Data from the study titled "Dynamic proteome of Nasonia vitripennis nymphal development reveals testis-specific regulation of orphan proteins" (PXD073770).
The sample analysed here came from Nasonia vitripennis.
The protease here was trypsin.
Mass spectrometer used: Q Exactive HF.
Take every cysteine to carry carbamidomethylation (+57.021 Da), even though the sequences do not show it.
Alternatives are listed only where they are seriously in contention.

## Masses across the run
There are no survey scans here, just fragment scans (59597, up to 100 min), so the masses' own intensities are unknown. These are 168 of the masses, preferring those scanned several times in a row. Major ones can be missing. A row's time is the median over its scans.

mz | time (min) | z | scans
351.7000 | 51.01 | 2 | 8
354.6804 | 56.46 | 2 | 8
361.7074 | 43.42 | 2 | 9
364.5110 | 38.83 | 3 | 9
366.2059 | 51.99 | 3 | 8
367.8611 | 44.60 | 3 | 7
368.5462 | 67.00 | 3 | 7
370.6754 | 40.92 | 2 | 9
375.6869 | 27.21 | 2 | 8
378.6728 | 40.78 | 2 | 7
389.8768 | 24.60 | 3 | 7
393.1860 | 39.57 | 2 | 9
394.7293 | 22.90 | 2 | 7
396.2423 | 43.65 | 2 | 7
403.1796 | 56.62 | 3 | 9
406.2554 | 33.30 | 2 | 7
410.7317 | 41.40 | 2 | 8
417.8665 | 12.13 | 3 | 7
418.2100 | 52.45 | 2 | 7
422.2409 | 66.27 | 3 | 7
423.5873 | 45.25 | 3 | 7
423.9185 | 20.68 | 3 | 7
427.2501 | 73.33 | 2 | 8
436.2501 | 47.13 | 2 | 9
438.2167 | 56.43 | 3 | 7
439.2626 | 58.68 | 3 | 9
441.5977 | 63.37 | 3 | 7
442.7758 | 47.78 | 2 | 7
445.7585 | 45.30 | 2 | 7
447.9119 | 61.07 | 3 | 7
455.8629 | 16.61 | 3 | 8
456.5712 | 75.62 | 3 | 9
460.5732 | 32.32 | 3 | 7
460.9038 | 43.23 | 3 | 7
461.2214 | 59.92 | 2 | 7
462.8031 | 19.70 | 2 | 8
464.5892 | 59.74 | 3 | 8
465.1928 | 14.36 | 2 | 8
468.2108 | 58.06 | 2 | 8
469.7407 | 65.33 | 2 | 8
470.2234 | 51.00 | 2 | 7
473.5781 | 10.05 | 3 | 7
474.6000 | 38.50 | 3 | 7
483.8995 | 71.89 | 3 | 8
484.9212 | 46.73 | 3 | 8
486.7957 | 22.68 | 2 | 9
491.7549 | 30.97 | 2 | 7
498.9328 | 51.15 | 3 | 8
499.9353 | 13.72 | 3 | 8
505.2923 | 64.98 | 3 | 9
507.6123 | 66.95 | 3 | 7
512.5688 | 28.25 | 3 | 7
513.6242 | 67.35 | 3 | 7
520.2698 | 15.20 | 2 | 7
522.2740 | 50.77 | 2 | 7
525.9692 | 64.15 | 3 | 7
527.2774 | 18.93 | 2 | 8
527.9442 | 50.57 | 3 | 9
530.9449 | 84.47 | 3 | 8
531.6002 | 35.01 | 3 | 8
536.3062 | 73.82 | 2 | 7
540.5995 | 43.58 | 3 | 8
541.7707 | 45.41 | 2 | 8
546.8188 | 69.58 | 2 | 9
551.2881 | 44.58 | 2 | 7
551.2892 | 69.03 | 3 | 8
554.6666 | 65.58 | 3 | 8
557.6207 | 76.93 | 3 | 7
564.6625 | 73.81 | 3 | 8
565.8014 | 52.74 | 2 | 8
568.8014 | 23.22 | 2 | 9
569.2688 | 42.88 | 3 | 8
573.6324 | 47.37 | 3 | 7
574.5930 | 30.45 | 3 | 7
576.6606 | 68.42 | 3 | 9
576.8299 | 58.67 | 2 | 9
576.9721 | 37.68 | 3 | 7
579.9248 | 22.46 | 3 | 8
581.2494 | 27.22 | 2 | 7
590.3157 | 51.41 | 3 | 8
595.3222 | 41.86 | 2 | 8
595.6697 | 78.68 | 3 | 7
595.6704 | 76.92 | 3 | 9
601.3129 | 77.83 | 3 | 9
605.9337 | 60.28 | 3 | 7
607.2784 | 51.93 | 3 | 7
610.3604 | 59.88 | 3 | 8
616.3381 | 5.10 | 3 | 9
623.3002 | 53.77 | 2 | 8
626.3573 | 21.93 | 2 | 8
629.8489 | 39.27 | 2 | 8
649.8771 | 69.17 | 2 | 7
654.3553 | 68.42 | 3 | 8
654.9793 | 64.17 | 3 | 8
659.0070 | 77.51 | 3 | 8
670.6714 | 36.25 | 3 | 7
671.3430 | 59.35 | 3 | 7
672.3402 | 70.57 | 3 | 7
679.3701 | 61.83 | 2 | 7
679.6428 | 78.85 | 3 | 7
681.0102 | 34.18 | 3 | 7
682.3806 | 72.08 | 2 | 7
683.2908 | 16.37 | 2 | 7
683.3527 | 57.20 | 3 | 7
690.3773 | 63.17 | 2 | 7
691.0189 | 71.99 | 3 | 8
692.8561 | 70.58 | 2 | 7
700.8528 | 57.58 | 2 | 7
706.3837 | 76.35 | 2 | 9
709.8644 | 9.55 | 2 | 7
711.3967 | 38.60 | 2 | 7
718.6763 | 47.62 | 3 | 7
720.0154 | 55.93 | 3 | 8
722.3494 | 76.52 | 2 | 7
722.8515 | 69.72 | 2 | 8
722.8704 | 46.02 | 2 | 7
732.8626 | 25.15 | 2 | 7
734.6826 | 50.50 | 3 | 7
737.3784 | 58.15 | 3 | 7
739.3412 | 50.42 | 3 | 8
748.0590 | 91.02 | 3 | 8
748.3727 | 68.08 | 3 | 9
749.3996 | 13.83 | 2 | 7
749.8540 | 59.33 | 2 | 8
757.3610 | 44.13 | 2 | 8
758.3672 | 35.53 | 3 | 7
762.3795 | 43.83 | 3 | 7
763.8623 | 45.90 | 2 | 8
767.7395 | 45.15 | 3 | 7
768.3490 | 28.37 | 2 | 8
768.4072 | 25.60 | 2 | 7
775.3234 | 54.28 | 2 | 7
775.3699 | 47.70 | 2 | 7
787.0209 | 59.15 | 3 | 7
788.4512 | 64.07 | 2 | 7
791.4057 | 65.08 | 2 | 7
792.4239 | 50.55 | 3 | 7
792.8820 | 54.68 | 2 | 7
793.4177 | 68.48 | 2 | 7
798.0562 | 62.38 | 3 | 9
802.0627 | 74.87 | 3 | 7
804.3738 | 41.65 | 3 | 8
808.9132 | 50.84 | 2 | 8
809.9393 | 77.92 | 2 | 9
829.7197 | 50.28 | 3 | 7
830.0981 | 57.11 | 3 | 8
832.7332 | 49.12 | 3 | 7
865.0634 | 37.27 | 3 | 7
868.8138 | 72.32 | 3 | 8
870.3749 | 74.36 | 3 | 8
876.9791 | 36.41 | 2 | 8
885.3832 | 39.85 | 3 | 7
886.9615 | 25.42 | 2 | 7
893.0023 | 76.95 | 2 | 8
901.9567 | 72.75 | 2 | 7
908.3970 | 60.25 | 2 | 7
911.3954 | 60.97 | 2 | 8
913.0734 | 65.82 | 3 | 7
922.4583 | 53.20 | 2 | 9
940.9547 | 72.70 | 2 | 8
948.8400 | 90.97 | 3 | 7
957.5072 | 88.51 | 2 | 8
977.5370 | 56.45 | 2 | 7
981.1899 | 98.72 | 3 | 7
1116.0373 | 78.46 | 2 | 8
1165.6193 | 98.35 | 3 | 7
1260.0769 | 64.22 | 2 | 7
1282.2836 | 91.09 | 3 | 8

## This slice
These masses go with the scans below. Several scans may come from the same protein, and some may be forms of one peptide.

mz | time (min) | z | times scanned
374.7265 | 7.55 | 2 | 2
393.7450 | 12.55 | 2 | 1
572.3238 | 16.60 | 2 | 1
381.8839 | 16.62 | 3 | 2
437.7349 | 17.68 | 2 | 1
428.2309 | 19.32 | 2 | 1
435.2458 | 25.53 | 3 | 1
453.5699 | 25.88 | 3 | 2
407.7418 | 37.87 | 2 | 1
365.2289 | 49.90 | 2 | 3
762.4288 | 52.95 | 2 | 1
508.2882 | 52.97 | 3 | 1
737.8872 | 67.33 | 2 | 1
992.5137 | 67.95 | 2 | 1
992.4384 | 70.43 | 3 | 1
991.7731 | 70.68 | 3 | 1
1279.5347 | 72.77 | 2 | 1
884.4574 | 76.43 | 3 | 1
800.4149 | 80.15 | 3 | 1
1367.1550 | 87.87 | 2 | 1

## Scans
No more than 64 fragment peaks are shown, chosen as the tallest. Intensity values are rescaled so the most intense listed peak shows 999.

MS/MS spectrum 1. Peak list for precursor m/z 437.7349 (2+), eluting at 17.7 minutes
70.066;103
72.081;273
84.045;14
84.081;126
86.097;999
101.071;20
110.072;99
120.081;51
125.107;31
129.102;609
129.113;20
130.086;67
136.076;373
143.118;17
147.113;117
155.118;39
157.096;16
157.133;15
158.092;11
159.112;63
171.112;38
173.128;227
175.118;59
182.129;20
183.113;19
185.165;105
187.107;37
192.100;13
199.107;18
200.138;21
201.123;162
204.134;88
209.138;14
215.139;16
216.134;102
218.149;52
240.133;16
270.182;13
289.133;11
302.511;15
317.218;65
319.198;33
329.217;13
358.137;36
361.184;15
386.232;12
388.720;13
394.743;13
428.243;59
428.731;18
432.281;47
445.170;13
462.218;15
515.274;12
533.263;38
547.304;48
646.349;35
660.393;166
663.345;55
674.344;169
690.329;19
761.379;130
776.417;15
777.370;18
Suggested sequence: LSGGDQLGK
Certainty: 0.85
Annotation:
86.10: Imm-L/I
129.10: y1-H2O+
173.13: a2+
674.34: y7+
201.12: b2+
761.38: y8+
84.08: Imm-K-NH3
147.11: y1+
204.13: y2+
130.09: y1-NH3+
317.22: y3+
171.11: int(LG)
187.11: y2-NH3+
358.14: int(GGDQ)
101.07: Imm-Q
183.11: b2-H2O+
428.73: parent-H2O++
143.12: int(LG-CO)
240.13: b3-H2O+
84.05: Imm-Q-NH3

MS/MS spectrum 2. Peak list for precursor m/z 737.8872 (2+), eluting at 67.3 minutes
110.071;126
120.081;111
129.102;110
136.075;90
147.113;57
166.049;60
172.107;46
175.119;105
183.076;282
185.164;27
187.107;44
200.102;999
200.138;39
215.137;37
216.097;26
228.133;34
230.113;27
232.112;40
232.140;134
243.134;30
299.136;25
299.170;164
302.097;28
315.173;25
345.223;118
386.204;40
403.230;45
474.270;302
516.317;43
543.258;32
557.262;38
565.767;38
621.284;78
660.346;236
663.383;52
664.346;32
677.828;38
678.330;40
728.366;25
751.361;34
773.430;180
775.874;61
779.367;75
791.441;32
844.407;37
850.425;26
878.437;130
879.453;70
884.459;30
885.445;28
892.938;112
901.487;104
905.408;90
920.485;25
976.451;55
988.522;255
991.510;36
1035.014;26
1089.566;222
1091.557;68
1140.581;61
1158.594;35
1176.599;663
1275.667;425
Suggested sequence: AQVSTSQLWELGR
Certainty: 0.99
Annotation:
200.10: b2+
1176.60: y10+
1275.67: y11+
474.27: y4+
183.08: b2-NH3+
988.52: y8+
660.35: y5+
1089.57: y9+
773.43: y6+
299.17: b3+
232.14: y2+
345.22: y3+
175.12: y1+
901.49: y7+
172.11: a2+
187.11: int(VS)
386.20: b4+
200.14: int(QV-CO)
215.14: int(EL-CO)
1158.59: y10-H2O+
228.13: int(QV)
884.46: y7-NH3+
243.13: int(EL)
216.10: int(SQ)
Likely also present: LGEHNIDVLEGNEQFINAAK (3+, m/z 737.71): y1+ 147.11, y4+ 403.23, y5+ 516.32, y6+ 663.38, b7+ 779.37, y7+ 791.44, b8+ 878.44, y8+ 920.49

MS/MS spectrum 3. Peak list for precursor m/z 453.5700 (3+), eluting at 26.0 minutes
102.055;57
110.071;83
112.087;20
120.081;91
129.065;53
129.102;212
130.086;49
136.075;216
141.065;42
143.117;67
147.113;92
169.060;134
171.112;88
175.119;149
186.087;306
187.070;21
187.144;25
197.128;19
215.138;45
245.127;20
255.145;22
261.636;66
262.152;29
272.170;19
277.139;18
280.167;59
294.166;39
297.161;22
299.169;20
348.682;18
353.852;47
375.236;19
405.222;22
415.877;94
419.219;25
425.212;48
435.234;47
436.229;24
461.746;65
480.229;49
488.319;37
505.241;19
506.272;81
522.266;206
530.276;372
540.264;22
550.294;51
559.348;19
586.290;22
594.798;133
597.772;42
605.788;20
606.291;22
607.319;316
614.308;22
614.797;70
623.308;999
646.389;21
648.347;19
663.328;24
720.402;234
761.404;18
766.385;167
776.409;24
Suggested sequence: LGEHRPFPYSR
Certainty: 0.99
Annotation:
623.31: y10++
530.28: y8++
136.08: Imm-Y
522.27: y4+
766.39: y6+
175.12: y1+
169.06: int(GE-H2O)
594.80: y9++
415.88: y10+++
120.08: Imm-F
171.11: b2+
110.07: Imm-H
614.80: y10-NH3++
143.12: a2+
261.64: y4++
461.75: y7++
102.06: Imm-E
480.23: int(GEHR)
425.21: y3+
353.85: y8+++
294.17: int(HR)
262.15: y2+
419.22: b7++
614.31: y10-H2O++
586.29: y9-NH3++
297.16: b5++
187.07: int(GE)
245.13: int(PF)
112.09: Imm-R-NH3
505.24: y4-NH3+

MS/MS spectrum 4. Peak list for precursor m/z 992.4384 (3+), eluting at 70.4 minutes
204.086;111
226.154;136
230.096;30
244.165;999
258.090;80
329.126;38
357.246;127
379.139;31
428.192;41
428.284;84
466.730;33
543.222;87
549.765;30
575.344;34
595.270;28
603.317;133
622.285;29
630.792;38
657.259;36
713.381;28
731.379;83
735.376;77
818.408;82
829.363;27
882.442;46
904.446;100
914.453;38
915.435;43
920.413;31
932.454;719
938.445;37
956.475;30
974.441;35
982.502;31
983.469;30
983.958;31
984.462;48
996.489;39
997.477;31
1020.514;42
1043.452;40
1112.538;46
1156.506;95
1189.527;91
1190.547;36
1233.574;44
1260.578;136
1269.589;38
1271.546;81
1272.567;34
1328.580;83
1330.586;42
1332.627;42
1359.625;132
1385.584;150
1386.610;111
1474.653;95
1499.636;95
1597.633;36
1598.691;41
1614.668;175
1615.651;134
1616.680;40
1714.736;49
Suggested sequence: IFRADGASNPCAVDN[Deamidated]GGCDNFCFAIPK isolated at M+1
Certainty: 0.50
Close rivals: IFRADGASNPCAVDNGGCDNFCFAIPK isolated at M+2 [0.40]
Either deamidation, or the instrument picked a heavier isotope.
Annotation for the leading candidate:
244.17: y2+
932.45: b9+
1385.58: y12+
1260.58: b12+
226.15: y2-H2O+
1615.65: y14+
603.32: b5+
1359.63: b13+
357.25: y3+
1474.65: b14+
1189.53: b11+
543.22: int(PCAVD)
428.28: y4+
1328.58: y11+
731.38: b7+
818.41: b8+
1271.55: y10+
258.09: int(PC)
735.38: y6+
1714.74: y15+
882.44: y7+
915.44: b9-NH3+
428.19: int(PCAV)
996.49: y8+
329.13: int(PCA)
630.79: b12++
914.45: b9-H2O+
1597.63: y14-H2O+
575.34: y5+
466.73: b9++
379.14: int(CFA)
230.10: int(PC-CO)
622.29: b12-NH3++
595.27: b11++
713.38: b7-H2O+

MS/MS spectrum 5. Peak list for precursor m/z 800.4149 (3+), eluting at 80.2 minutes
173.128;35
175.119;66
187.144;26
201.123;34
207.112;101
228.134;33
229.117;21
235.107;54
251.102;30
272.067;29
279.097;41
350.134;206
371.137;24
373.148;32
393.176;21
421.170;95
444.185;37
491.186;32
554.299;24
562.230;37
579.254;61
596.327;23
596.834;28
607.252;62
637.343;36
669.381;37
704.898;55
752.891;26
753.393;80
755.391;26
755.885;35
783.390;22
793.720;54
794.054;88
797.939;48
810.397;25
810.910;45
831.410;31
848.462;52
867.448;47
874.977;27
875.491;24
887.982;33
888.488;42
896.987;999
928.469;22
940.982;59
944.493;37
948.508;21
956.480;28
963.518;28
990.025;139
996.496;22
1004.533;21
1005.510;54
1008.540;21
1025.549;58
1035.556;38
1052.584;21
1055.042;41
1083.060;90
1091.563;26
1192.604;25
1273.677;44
Suggested sequence: AYDAWPTWAALTPPERGEIVR
Certainty: 0.90
Annotation:
896.99: y16++
350.13: b3+
990.03: y17++
207.11: a2+
421.17: b4+
1083.06: y19++
175.12: y1+
607.25: b5+
579.25: a5+
1025.55: y18++
704.90: y13++
235.11: b2+
848.46: y15++
797.94: y14++
888.49: y16-H2O++ 13C
279.10: int(YD)
1035.56: y9-NH3+
669.38: y12++
887.98: y16-H2O++
373.15: int(DAW)
251.10: int(YD-CO)
393.18: a4+
1052.58: y9+

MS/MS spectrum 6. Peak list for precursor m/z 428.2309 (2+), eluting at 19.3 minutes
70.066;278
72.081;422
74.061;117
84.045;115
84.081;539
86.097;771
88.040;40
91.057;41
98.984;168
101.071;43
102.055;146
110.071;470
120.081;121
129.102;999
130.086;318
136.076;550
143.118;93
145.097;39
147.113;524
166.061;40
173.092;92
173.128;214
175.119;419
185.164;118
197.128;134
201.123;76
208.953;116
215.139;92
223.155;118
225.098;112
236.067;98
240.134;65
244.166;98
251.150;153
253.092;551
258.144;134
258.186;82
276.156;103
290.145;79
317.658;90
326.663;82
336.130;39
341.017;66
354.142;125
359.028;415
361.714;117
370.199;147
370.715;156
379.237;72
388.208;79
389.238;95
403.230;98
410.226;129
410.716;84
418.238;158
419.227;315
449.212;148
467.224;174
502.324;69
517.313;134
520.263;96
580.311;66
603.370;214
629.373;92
Suggested sequence: DHTLLEK
Certainty: 0.99
Annotation:
129.10: y1-H2O+
86.10: Imm-L/I
253.09: b2+
84.08: Imm-K-NH3
147.11: y1+
110.07: Imm-H
130.09: y1-NH3+
419.23: parent-H2O++
603.37: y5+
467.22: b4+
370.72: y6++
449.21: b4-H2O+
102.06: Imm-E
258.14: y2-H2O+
354.14: b3+
361.71: y6-H2O++
74.06: Imm-T
84.05: Imm-E-H2O
225.10: a2+
276.16: y2+
389.24: y3+
502.32: y4+
580.31: b5+
88.04: a1+
336.13: b3-H2O+

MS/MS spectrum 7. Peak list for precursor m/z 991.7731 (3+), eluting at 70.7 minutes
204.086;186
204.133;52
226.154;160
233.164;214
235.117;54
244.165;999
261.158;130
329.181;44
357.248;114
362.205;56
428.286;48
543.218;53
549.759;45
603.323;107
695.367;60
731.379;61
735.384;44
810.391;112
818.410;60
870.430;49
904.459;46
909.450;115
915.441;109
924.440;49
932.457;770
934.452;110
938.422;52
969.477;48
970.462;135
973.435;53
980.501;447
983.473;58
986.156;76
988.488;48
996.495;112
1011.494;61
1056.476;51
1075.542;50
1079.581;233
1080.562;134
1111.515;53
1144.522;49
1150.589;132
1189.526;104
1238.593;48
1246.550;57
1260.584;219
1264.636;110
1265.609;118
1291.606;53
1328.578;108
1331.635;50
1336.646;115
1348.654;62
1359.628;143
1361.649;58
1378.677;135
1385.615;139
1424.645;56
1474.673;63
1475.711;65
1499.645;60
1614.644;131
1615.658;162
Suggested sequence: IFRADGASNPCAVDNGGCDNFCFAIPK
Certainty: 0.99
Annotation:
244.17: y2+
932.46: b9+
1260.58: b12+
233.16: a2+
1615.66: y14+ 13C
226.15: y2-H2O+
1359.63: b13+
1385.62: y12+
1614.64: y14+
261.16: b2+
357.25: y3+
996.50: y8+
915.44: b9-NH3+
1328.58: y11+
603.32: b5+
1189.53: b11+
1474.67: b14+
1011.49: b10-H2O+
731.38: b7+
818.41: b8+
1499.65: y13+
1111.52: y9+
543.22: int(PCAVD)
428.29: y4+
904.46: a9+
735.38: y6+

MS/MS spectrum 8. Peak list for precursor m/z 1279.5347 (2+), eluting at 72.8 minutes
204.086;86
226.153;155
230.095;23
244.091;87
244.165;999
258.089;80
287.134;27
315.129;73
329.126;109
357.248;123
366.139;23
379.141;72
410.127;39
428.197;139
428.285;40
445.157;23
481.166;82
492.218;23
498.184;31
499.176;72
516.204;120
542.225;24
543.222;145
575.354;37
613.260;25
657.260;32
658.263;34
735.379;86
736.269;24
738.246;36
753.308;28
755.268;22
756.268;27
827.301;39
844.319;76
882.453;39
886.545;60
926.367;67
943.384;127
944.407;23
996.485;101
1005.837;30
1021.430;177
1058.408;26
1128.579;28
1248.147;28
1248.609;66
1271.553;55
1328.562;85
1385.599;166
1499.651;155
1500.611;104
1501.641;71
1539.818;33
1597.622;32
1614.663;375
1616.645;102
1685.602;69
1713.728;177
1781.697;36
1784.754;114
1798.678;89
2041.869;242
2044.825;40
Suggested sequence: ADGASNPCAVDNGGCDNFCFAIPK isolated at M+1
Certainty: 0.99
Annotation:
244.17: y2+
1614.66: y14+
2041.87: y18+
1021.43: y18++
1713.73: y15+
1385.60: y12+
1499.65: y13+
226.15: y2-H2O+
543.22: int(PCAVD)
428.20: int(PCAV)
943.38: b10+
357.25: y3+
516.20: b6+
1784.75: y16+
329.13: int(PCA)
996.49: y8+
244.09: b3+
735.38: y6+
1328.56: y11+
258.09: int(PC)
844.32: b9+
315.13: b4+
499.18: b6-NH3+
379.14: int(CFA)
926.37: b10-NH3+
1271.55: y10+
428.29: y4+
827.30: b9-NH3+
882.45: y7+
575.35: y5+
658.26: int(PCAVDN) 13C
657.26: int(PCAVDN)
1597.62: y14-NH3+
287.13: a4+
756.27: b8-NH3+
1058.41: b11+
613.26: b7+
230.10: int(PC-CO)
755.27: b8-H2O+

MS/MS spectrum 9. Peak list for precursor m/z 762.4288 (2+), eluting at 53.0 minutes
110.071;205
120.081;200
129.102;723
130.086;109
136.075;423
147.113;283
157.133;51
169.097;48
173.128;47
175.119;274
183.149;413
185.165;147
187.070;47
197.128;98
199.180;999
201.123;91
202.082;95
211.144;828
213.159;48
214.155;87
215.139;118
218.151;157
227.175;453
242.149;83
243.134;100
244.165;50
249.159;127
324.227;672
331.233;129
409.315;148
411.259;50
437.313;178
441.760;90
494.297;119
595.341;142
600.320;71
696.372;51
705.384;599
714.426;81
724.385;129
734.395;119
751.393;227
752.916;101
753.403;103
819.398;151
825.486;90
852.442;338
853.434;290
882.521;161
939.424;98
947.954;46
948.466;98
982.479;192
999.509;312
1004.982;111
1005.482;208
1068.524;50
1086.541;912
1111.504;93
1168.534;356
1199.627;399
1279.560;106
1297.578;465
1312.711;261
Suggested sequence: IPLISFTGSTSSGKK isolated at M+1
Certainty: 0.99
Annotation:
199.18: int(LI-CO)
1086.54: y11+
211.14: b2+
129.10: y1-H2O+
324.23: b3+
705.38: y14++
227.18: int(LI)
183.15: a2+
1199.63: y12+
852.44: y9+
999.51: y10+
147.11: y1+
1312.71: y13+
751.39: y8+
120.08: Imm-F
982.48: y10-NH3+
437.31: b4+
409.32: a4+
130.09: y1-NH3+
752.92: parent-H2O++
201.12: int(IS)
600.32: y12++
696.37: y14-H2O++
411.26: int(PLIS)
1068.52: y11-H2O+
173.13: int(IS-CO)

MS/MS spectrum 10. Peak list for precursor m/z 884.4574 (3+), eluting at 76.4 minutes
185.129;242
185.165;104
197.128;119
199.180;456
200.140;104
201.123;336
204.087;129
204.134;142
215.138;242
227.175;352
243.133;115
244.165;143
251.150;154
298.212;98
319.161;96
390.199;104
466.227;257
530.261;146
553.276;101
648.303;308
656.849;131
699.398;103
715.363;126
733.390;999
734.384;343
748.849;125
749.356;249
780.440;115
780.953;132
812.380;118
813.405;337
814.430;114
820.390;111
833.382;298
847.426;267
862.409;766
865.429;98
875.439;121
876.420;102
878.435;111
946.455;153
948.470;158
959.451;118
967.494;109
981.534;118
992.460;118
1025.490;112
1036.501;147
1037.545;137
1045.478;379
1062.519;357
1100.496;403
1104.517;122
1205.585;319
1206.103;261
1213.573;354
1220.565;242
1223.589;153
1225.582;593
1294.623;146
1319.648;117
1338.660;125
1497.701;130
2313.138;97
Suggested sequence: ISNHTFLKELEIYNTNPGLFDGK isolated at M+1
Certainty: 0.99
Annotation:
733.39: y7+
1225.58: y11+
1045.48: y10-NH3+
1062.52: y10+
201.12: b2+
847.43: y8+
466.23: y4+
948.47: y9+
530.26: int(PGLFD)
204.13: y2+
656.85: b11++
715.36: y7-H2O+
1338.66: y12+
878.44: parent-NH3+++
967.49: y17-NH3++
553.28: b5+
319.16: y3+

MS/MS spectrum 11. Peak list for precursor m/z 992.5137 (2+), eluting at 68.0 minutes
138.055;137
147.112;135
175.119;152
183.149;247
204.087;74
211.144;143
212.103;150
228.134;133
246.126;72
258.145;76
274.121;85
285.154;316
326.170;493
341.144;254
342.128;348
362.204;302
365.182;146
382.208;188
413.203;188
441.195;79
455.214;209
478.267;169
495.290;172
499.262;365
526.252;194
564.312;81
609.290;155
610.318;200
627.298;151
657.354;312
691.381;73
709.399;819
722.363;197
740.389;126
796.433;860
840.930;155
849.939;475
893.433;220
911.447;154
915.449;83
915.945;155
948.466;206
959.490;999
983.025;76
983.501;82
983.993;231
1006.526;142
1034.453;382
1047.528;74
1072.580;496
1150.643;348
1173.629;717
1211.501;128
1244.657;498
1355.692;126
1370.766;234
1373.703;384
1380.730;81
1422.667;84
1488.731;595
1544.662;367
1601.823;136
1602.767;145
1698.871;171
Suggested sequence: IGNPLDEATLYSPLHSQK isolated at M+1
Certainty: 0.99
Annotation:
959.49: y8+
796.43: y7+
709.40: y6+
1173.63: y10+
1488.73: y13+
1244.66: y11+
1072.58: y9+
326.17: int(PLD)
849.94: y15++
1373.70: y12+
499.26: y4+
285.15: b3+
362.20: y3+
183.15: int(PL-CO)
893.43: b9-H2O+
455.21: int(PLDE)
610.32: b6+
526.25: int(PLDEA)
382.21: b4+
495.29: b5+
1698.87: y15+
478.27: b5-NH3+
840.93: y15-H2O++
911.45: b9+
627.30: int(PLDEAT)
212.10: int(NP)
365.18: b4-NH3+
211.14: int(PL)
1006.53: b10-H2O+
1601.82: y14+
147.11: y1+
1355.69: y12-H2O+
983.50: parent-NH3++
258.15: y2-NH3+
691.38: y6-H2O+

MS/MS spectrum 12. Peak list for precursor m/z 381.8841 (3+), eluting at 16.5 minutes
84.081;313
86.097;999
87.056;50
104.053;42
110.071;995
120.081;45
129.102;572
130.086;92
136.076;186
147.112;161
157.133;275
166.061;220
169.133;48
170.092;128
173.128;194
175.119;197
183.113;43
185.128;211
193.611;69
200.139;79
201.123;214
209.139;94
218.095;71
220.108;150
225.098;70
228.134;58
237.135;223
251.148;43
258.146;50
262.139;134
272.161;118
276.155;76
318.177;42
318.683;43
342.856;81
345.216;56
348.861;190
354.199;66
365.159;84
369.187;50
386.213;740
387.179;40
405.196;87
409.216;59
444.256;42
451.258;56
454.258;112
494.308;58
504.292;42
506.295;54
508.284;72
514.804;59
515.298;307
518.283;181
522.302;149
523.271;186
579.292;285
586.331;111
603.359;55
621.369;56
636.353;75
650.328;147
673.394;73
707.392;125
Suggested sequence: VHSLALHPNR
Certainty: 0.99
Annotation:
86.10: Imm-L/I
110.07: Imm-H
386.21: y3+
157.13: int(LA-CO)
237.14: b2+
201.12: int(SL)
185.13: int(LA)
175.12: y1+
173.13: int(SL-CO)
348.86: y9+++
523.27: y4+
262.14: y4++
707.39: y6+
272.16: int(SLA)
454.26: y8++
209.14: a2+
636.35: y5+
508.28: b5+
225.10: int(HS)
193.61: y3++
354.20: y6++
409.22: int(HSLA)
621.37: b6+
603.36: b6-H2O+
87.06: Imm-N
369.19: y3-NH3+
251.15: int(LH)
318.68: y5++
183.11: int(SL-H2O)

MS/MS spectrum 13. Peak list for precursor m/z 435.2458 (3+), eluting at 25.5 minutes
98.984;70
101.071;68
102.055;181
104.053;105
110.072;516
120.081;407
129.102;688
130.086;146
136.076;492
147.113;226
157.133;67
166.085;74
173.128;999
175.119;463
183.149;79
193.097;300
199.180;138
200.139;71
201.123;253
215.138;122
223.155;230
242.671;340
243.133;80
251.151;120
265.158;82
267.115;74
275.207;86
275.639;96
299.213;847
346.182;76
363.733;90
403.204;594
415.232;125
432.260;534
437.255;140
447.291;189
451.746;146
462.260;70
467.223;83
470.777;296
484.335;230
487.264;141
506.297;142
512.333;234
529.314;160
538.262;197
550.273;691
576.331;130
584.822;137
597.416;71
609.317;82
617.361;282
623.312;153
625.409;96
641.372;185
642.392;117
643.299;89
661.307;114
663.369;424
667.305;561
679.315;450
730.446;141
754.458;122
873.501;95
Suggested sequence: RKGGIIEFGGNR
Certainty: 0.99
Annotation:
550.27: y5+
403.20: y4+
175.12: y1+
679.32: y6+
120.08: Imm-F
470.78: b9-H2O++
512.33: b5+
484.34: a5+
102.06: Imm-E
754.46: b7+
661.31: y6-H2O+
625.41: b6+
275.64: y5++
346.18: y3+
597.42: a6+
Likely also present: KFGVPLSETAKK (3+, m/z 435.59): y1+ 147.11, y2+ 275.21, b4+ 432.26, y4+ 447.29, b5+ 529.31, y5+ 576.33, b6+ 642.39, y6+ 663.37, y8+ 873.50

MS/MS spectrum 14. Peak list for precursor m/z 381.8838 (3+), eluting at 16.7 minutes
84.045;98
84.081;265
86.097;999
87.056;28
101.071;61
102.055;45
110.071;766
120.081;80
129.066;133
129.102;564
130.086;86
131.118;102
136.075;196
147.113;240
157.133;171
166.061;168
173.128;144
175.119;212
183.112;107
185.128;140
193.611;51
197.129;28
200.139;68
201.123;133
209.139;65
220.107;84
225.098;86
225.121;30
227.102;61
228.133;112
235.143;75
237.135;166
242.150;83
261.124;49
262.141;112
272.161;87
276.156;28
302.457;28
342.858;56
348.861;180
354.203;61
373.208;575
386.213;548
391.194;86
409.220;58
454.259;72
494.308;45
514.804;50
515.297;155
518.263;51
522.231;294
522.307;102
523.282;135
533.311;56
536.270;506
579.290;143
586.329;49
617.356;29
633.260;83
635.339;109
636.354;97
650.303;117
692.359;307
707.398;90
Same precursor as scan 12 and at about the same time. Shared peaks include scan 12's y3++, y4+, y4++, y5+, y6+, y6++, y8++ and y9+++.
Suggested sequence: VHSLALHPNR
Certainty: 0.99
Annotation:
86.10: Imm-L/I
110.07: Imm-H
386.21: y3+
175.12: y1+
348.86: y9+++
237.14: b2+
523.28: y4+
262.14: y4++
636.35: y5+
707.40: y6+
272.16: int(SLA)
454.26: y8++
209.14: a2+
354.20: y6++
409.22: int(HSLA)
193.61: y3++
87.06: Imm-N

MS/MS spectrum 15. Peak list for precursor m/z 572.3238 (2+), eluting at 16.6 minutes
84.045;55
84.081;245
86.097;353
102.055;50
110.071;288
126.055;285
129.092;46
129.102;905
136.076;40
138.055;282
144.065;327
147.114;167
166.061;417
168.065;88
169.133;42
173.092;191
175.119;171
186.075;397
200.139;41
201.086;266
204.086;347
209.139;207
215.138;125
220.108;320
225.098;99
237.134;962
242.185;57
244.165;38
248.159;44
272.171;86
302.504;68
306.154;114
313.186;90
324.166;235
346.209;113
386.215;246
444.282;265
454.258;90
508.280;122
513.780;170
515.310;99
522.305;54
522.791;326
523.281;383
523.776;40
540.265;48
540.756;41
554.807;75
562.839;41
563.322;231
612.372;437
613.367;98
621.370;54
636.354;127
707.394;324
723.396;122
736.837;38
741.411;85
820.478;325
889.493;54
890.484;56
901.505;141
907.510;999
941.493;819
Same neutral mass as scan 12, in a different charge state and at about the same time. Recurring here: that scan's b2+, b5+, b6+, y1+, y3+, y5+, y6+ and y8++.
Suggested sequence: VHSLALHPNR
Certainty: 0.99
Annotation:
907.51: y8+
237.13: b2+
86.10: Imm-L/I
522.79: y9++
820.48: y7+
707.39: y6+
110.07: Imm-H
386.22: y3+
324.17: b3+
563.32: parent-H2O++
209.14: a2+
175.12: y1+
513.78: y9-H2O++
636.35: y5+
508.28: b5+
306.15: b3-H2O+
225.10: int(HS)
454.26: y8++
890.48: y8-NH3+
889.49: y8-H2O+
621.37: b6+

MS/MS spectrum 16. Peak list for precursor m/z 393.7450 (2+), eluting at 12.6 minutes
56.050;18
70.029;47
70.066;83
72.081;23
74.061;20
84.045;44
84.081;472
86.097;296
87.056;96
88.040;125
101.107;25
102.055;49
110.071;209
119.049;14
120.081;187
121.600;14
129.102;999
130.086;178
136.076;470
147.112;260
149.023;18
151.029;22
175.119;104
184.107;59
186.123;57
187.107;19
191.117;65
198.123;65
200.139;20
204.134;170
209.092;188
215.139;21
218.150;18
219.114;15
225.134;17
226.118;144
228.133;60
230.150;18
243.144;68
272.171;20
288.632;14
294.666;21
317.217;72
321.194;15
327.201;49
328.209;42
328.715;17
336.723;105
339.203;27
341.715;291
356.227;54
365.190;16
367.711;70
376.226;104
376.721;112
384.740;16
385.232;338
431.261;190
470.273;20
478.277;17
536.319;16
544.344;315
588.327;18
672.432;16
Suggested sequence: NKINLGK
Certainty: 0.99
Annotation:
129.10: y1-H2O+
84.08: Imm-K-NH3
385.23: parent-NH3++
544.34: y5+
86.10: Imm-L/I
147.11: y1+
431.26: y4+
130.09: y1-NH3+
204.13: y2+
226.12: b2-NH3+
336.72: y6++
87.06: a1+
317.22: y3+
243.14: b2+
186.12: y2-H2O+
356.23: b3+
328.21: y6-NH3++
339.20: b3-NH3+
101.11: Imm-K
470.27: b4+
187.11: y2-NH3+
225.13: b2-H2O+
672.43: y6+
384.74: parent-H2O++

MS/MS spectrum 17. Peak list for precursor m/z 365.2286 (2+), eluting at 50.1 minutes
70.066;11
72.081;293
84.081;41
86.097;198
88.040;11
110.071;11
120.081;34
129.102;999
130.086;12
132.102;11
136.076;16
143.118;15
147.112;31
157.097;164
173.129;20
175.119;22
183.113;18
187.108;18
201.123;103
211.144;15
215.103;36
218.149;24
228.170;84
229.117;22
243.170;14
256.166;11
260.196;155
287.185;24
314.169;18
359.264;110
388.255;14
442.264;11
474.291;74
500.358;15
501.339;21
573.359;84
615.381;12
Suggested sequence: GVVDVKL
Certainty: 0.99
Annotation:
129.10: a2+
72.08: Imm-V
86.10: Imm-L/I
157.10: b2+
260.20: y2+
359.26: y3+
228.17: a3+
573.36: y5+
474.29: y4+
84.08: Imm-K-NH3
215.10: int(VD)
287.19: y5++
314.17: int(VVD)
187.11: int(VD-CO)
243.17: y2-NH3+
132.10: y1+
256.17: b3+
442.26: int(VDVK)
88.04: Imm-D

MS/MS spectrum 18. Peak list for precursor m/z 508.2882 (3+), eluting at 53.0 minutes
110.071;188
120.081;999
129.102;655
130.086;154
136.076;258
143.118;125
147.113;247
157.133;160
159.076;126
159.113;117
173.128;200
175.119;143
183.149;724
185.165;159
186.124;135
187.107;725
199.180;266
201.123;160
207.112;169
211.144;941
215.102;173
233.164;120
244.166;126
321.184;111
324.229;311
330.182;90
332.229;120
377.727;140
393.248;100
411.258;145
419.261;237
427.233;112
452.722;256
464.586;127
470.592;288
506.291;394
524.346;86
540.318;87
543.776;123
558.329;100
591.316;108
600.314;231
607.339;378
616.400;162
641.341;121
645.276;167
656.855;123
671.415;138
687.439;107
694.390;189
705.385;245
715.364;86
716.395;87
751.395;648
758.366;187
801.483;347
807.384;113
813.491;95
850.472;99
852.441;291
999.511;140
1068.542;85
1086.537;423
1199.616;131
Suggested sequence: IPLISFTGSTSSGKK
Certainty: 0.99
Annotation:
120.08: Imm-F
211.14: b2+
183.15: a2+
129.10: y1-H2O+
751.40: y8+
1086.54: y11+
506.29: y5+
607.34: y6+
324.23: b3+
852.44: y9+
470.59: y14+++
147.11: y1+
705.39: y14++
419.26: y4+
600.31: y12++
173.13: int(IS-CO)
201.12: int(IS)
130.09: y1-NH3+
411.26: int(PLIS)
999.51: y10+
671.42: b6+
186.12: int(GK)
1199.62: y12+
159.08: int(TG)
543.78: y11++
656.86: y13++
332.23: y3+
591.32: y12-H2O++
558.33: int(PLISF)
524.35: b5+
1068.54: y11-H2O+

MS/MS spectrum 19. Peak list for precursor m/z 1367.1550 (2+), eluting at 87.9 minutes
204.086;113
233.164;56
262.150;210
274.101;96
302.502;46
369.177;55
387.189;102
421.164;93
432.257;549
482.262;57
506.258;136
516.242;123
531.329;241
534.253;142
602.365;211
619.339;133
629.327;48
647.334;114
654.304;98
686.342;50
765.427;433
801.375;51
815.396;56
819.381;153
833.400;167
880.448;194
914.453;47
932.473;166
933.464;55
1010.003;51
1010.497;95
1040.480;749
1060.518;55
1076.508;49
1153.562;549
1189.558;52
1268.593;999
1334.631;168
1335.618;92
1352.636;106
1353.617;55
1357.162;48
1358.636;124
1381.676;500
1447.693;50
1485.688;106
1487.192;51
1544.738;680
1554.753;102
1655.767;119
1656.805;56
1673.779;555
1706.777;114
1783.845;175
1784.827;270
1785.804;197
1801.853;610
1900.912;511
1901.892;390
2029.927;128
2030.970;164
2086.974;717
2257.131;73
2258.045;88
Suggested sequence: IFSEGIGEVQEYIDICDYAVGLSR
Certainty: 0.99
Annotation:
1268.59: y11+
1040.48: y9+
2086.97: y18+
1544.74: y13+
1801.85: y15+
1673.78: y14+
432.26: y4+
1153.56: y10+
1900.91: y16+
1381.68: y12+
765.43: y7+
1784.83: y15-NH3+
531.33: y5+
602.37: y6+
262.15: y2+
880.45: y8+
1783.85: y15-H2O+
1334.63: b12-H2O+
833.40: b8+
932.47: b9+
534.25: b5+
506.26: a5+
619.34: a6+
2029.93: y17+
1358.64: parent-NH3++
516.24: b5-H2O+
1655.77: y14-H2O+
647.33: b6+
1352.64: b12+
387.19: int(SEGI)
274.10: int(SEG)
1335.62: b12-NH3+
815.40: b8-H2O+
233.16: a2+
1060.52: b10+
1189.56: b11+
1447.69: b13-H2O+
686.34: b7-H2O+
629.33: b6-H2O+
914.45: b9-H2O+

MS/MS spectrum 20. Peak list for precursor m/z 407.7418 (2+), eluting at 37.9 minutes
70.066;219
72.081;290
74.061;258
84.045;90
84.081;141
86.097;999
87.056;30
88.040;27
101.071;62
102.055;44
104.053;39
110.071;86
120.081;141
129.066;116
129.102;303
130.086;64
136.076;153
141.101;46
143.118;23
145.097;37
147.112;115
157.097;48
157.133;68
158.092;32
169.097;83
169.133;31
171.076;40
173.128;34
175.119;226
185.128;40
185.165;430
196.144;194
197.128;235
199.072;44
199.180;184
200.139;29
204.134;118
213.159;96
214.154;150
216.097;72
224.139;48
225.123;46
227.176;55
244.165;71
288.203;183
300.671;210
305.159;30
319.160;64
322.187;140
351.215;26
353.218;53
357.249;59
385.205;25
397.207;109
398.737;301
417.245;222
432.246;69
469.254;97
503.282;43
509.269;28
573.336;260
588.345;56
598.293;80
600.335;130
Suggested sequence: QIGVELR
Certainty: 0.98
Annotation:
86.10: Imm-L/I
398.74: parent-H2O++
72.08: Imm-V
573.34: y5+
175.12: y1+
417.25: y3+
288.20: y2+
214.15: a2+
84.05: Imm-E-H2O
101.07: a1+
224.14: b2-H2O+
225.12: b2-NH3+
102.06: Imm-E
158.09: y1-NH3+
509.27: b5-H2O+

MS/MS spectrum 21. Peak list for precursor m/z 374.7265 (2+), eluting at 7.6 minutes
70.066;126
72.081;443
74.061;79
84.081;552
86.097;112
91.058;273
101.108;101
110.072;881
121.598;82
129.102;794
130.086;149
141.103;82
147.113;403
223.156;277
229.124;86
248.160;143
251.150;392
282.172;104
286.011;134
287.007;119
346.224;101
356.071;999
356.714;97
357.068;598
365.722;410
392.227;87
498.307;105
Suggested sequence: no reliable match

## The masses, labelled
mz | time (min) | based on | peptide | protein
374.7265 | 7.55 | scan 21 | not assigned | -
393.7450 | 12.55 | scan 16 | NKINLGK | aldehyde dehydrogenase (NAD(+)) (A0A7M7QQ42)
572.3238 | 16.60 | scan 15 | VHSLALHPNR | Uncharacterized protein (A0A7M7H122)
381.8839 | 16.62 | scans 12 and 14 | VHSLALHPNR | Uncharacterized protein (A0A7M7H122)
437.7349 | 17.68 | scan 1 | LSGGDQLGK | Uncharacterized protein (A0A7M7H122)
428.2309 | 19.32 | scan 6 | DHTLLEK | aldehyde dehydrogenase (NAD(+)) (A0A7M7QQ42)
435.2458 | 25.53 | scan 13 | RKGGIIEFGGNR | aldehyde dehydrogenase (NAD(+)) (A0A7M7QQ42)
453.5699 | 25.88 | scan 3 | LGEHRPFPYSR | Uncharacterized protein (A0A7M7H122)
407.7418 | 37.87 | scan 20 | QIGVELR | aldehyde dehydrogenase (NAD(+)) (A0A7M7QQ42)
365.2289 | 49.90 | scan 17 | GVVDVKL | Uncharacterized protein (A0A7M7H122)
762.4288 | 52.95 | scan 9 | IPLISFTGSTSSGKK isolated at M+1 | aldehyde dehydrogenase (NAD(+)) (A0A7M7QQ42)
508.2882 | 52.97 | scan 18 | IPLISFTGSTSSGKK | aldehyde dehydrogenase (NAD(+)) (A0A7M7QQ42)
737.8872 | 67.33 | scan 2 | AQVSTSQLWELGR | Uncharacterized protein (A0A7M7H122)
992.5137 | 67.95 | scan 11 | IGNPLDEATLYSPLHSQK isolated at M+1 | aldehyde dehydrogenase (NAD(+)) (A0A7M7QQ42)
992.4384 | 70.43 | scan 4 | IFRADGASNPCAVDN[Deamidated]GGCDNFCFAIPK isolated at M+1 (uncertain) | Uncharacterized protein (A0A7M7H122)
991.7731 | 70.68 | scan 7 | IFRADGASNPCAVDNGGCDNFCFAIPK | Uncharacterized protein (A0A7M7H122)
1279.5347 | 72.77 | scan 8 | ADGASNPCAVDNGGCDNFCFAIPK isolated at M+1 | Uncharacterized protein (A0A7M7H122)
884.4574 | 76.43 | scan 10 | ISNHTFLKELEIYNTNPGLFDGK isolated at M+1 | aldehyde dehydrogenase (NAD(+)) (A0A7M7QQ42)
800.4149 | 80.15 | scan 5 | AYDAWPTWAALTPPERGEIVR | aldehyde dehydrogenase (NAD(+)) (A0A7M7QQ42)
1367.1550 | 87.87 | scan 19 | IFSEGIGEVQEYIDICDYAVGLSR | aldehyde dehydrogenase (NAD(+)) (A0A7M7QQ42)

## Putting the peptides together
- Scans 1, 2, 3, 4, 7, 8, 12, 14, 15 and 17: 7 peptides of Uncharacterized protein (A0A7M7H122). These scans cover residues 15-37, 151-161, 175-210 and 229-235 of its 235 residues.
- Scans 5, 6, 9, 10, 11, 13, 16, 18, 19 and 20: 9 peptides of aldehyde dehydrogenase (NAD(+)) (A0A7M7QQ42). These scans cover residues 25-47, 84-111, 113-119, 128-151, 164-170, 256-270, 350-367 and 381-392 of its 512 residues.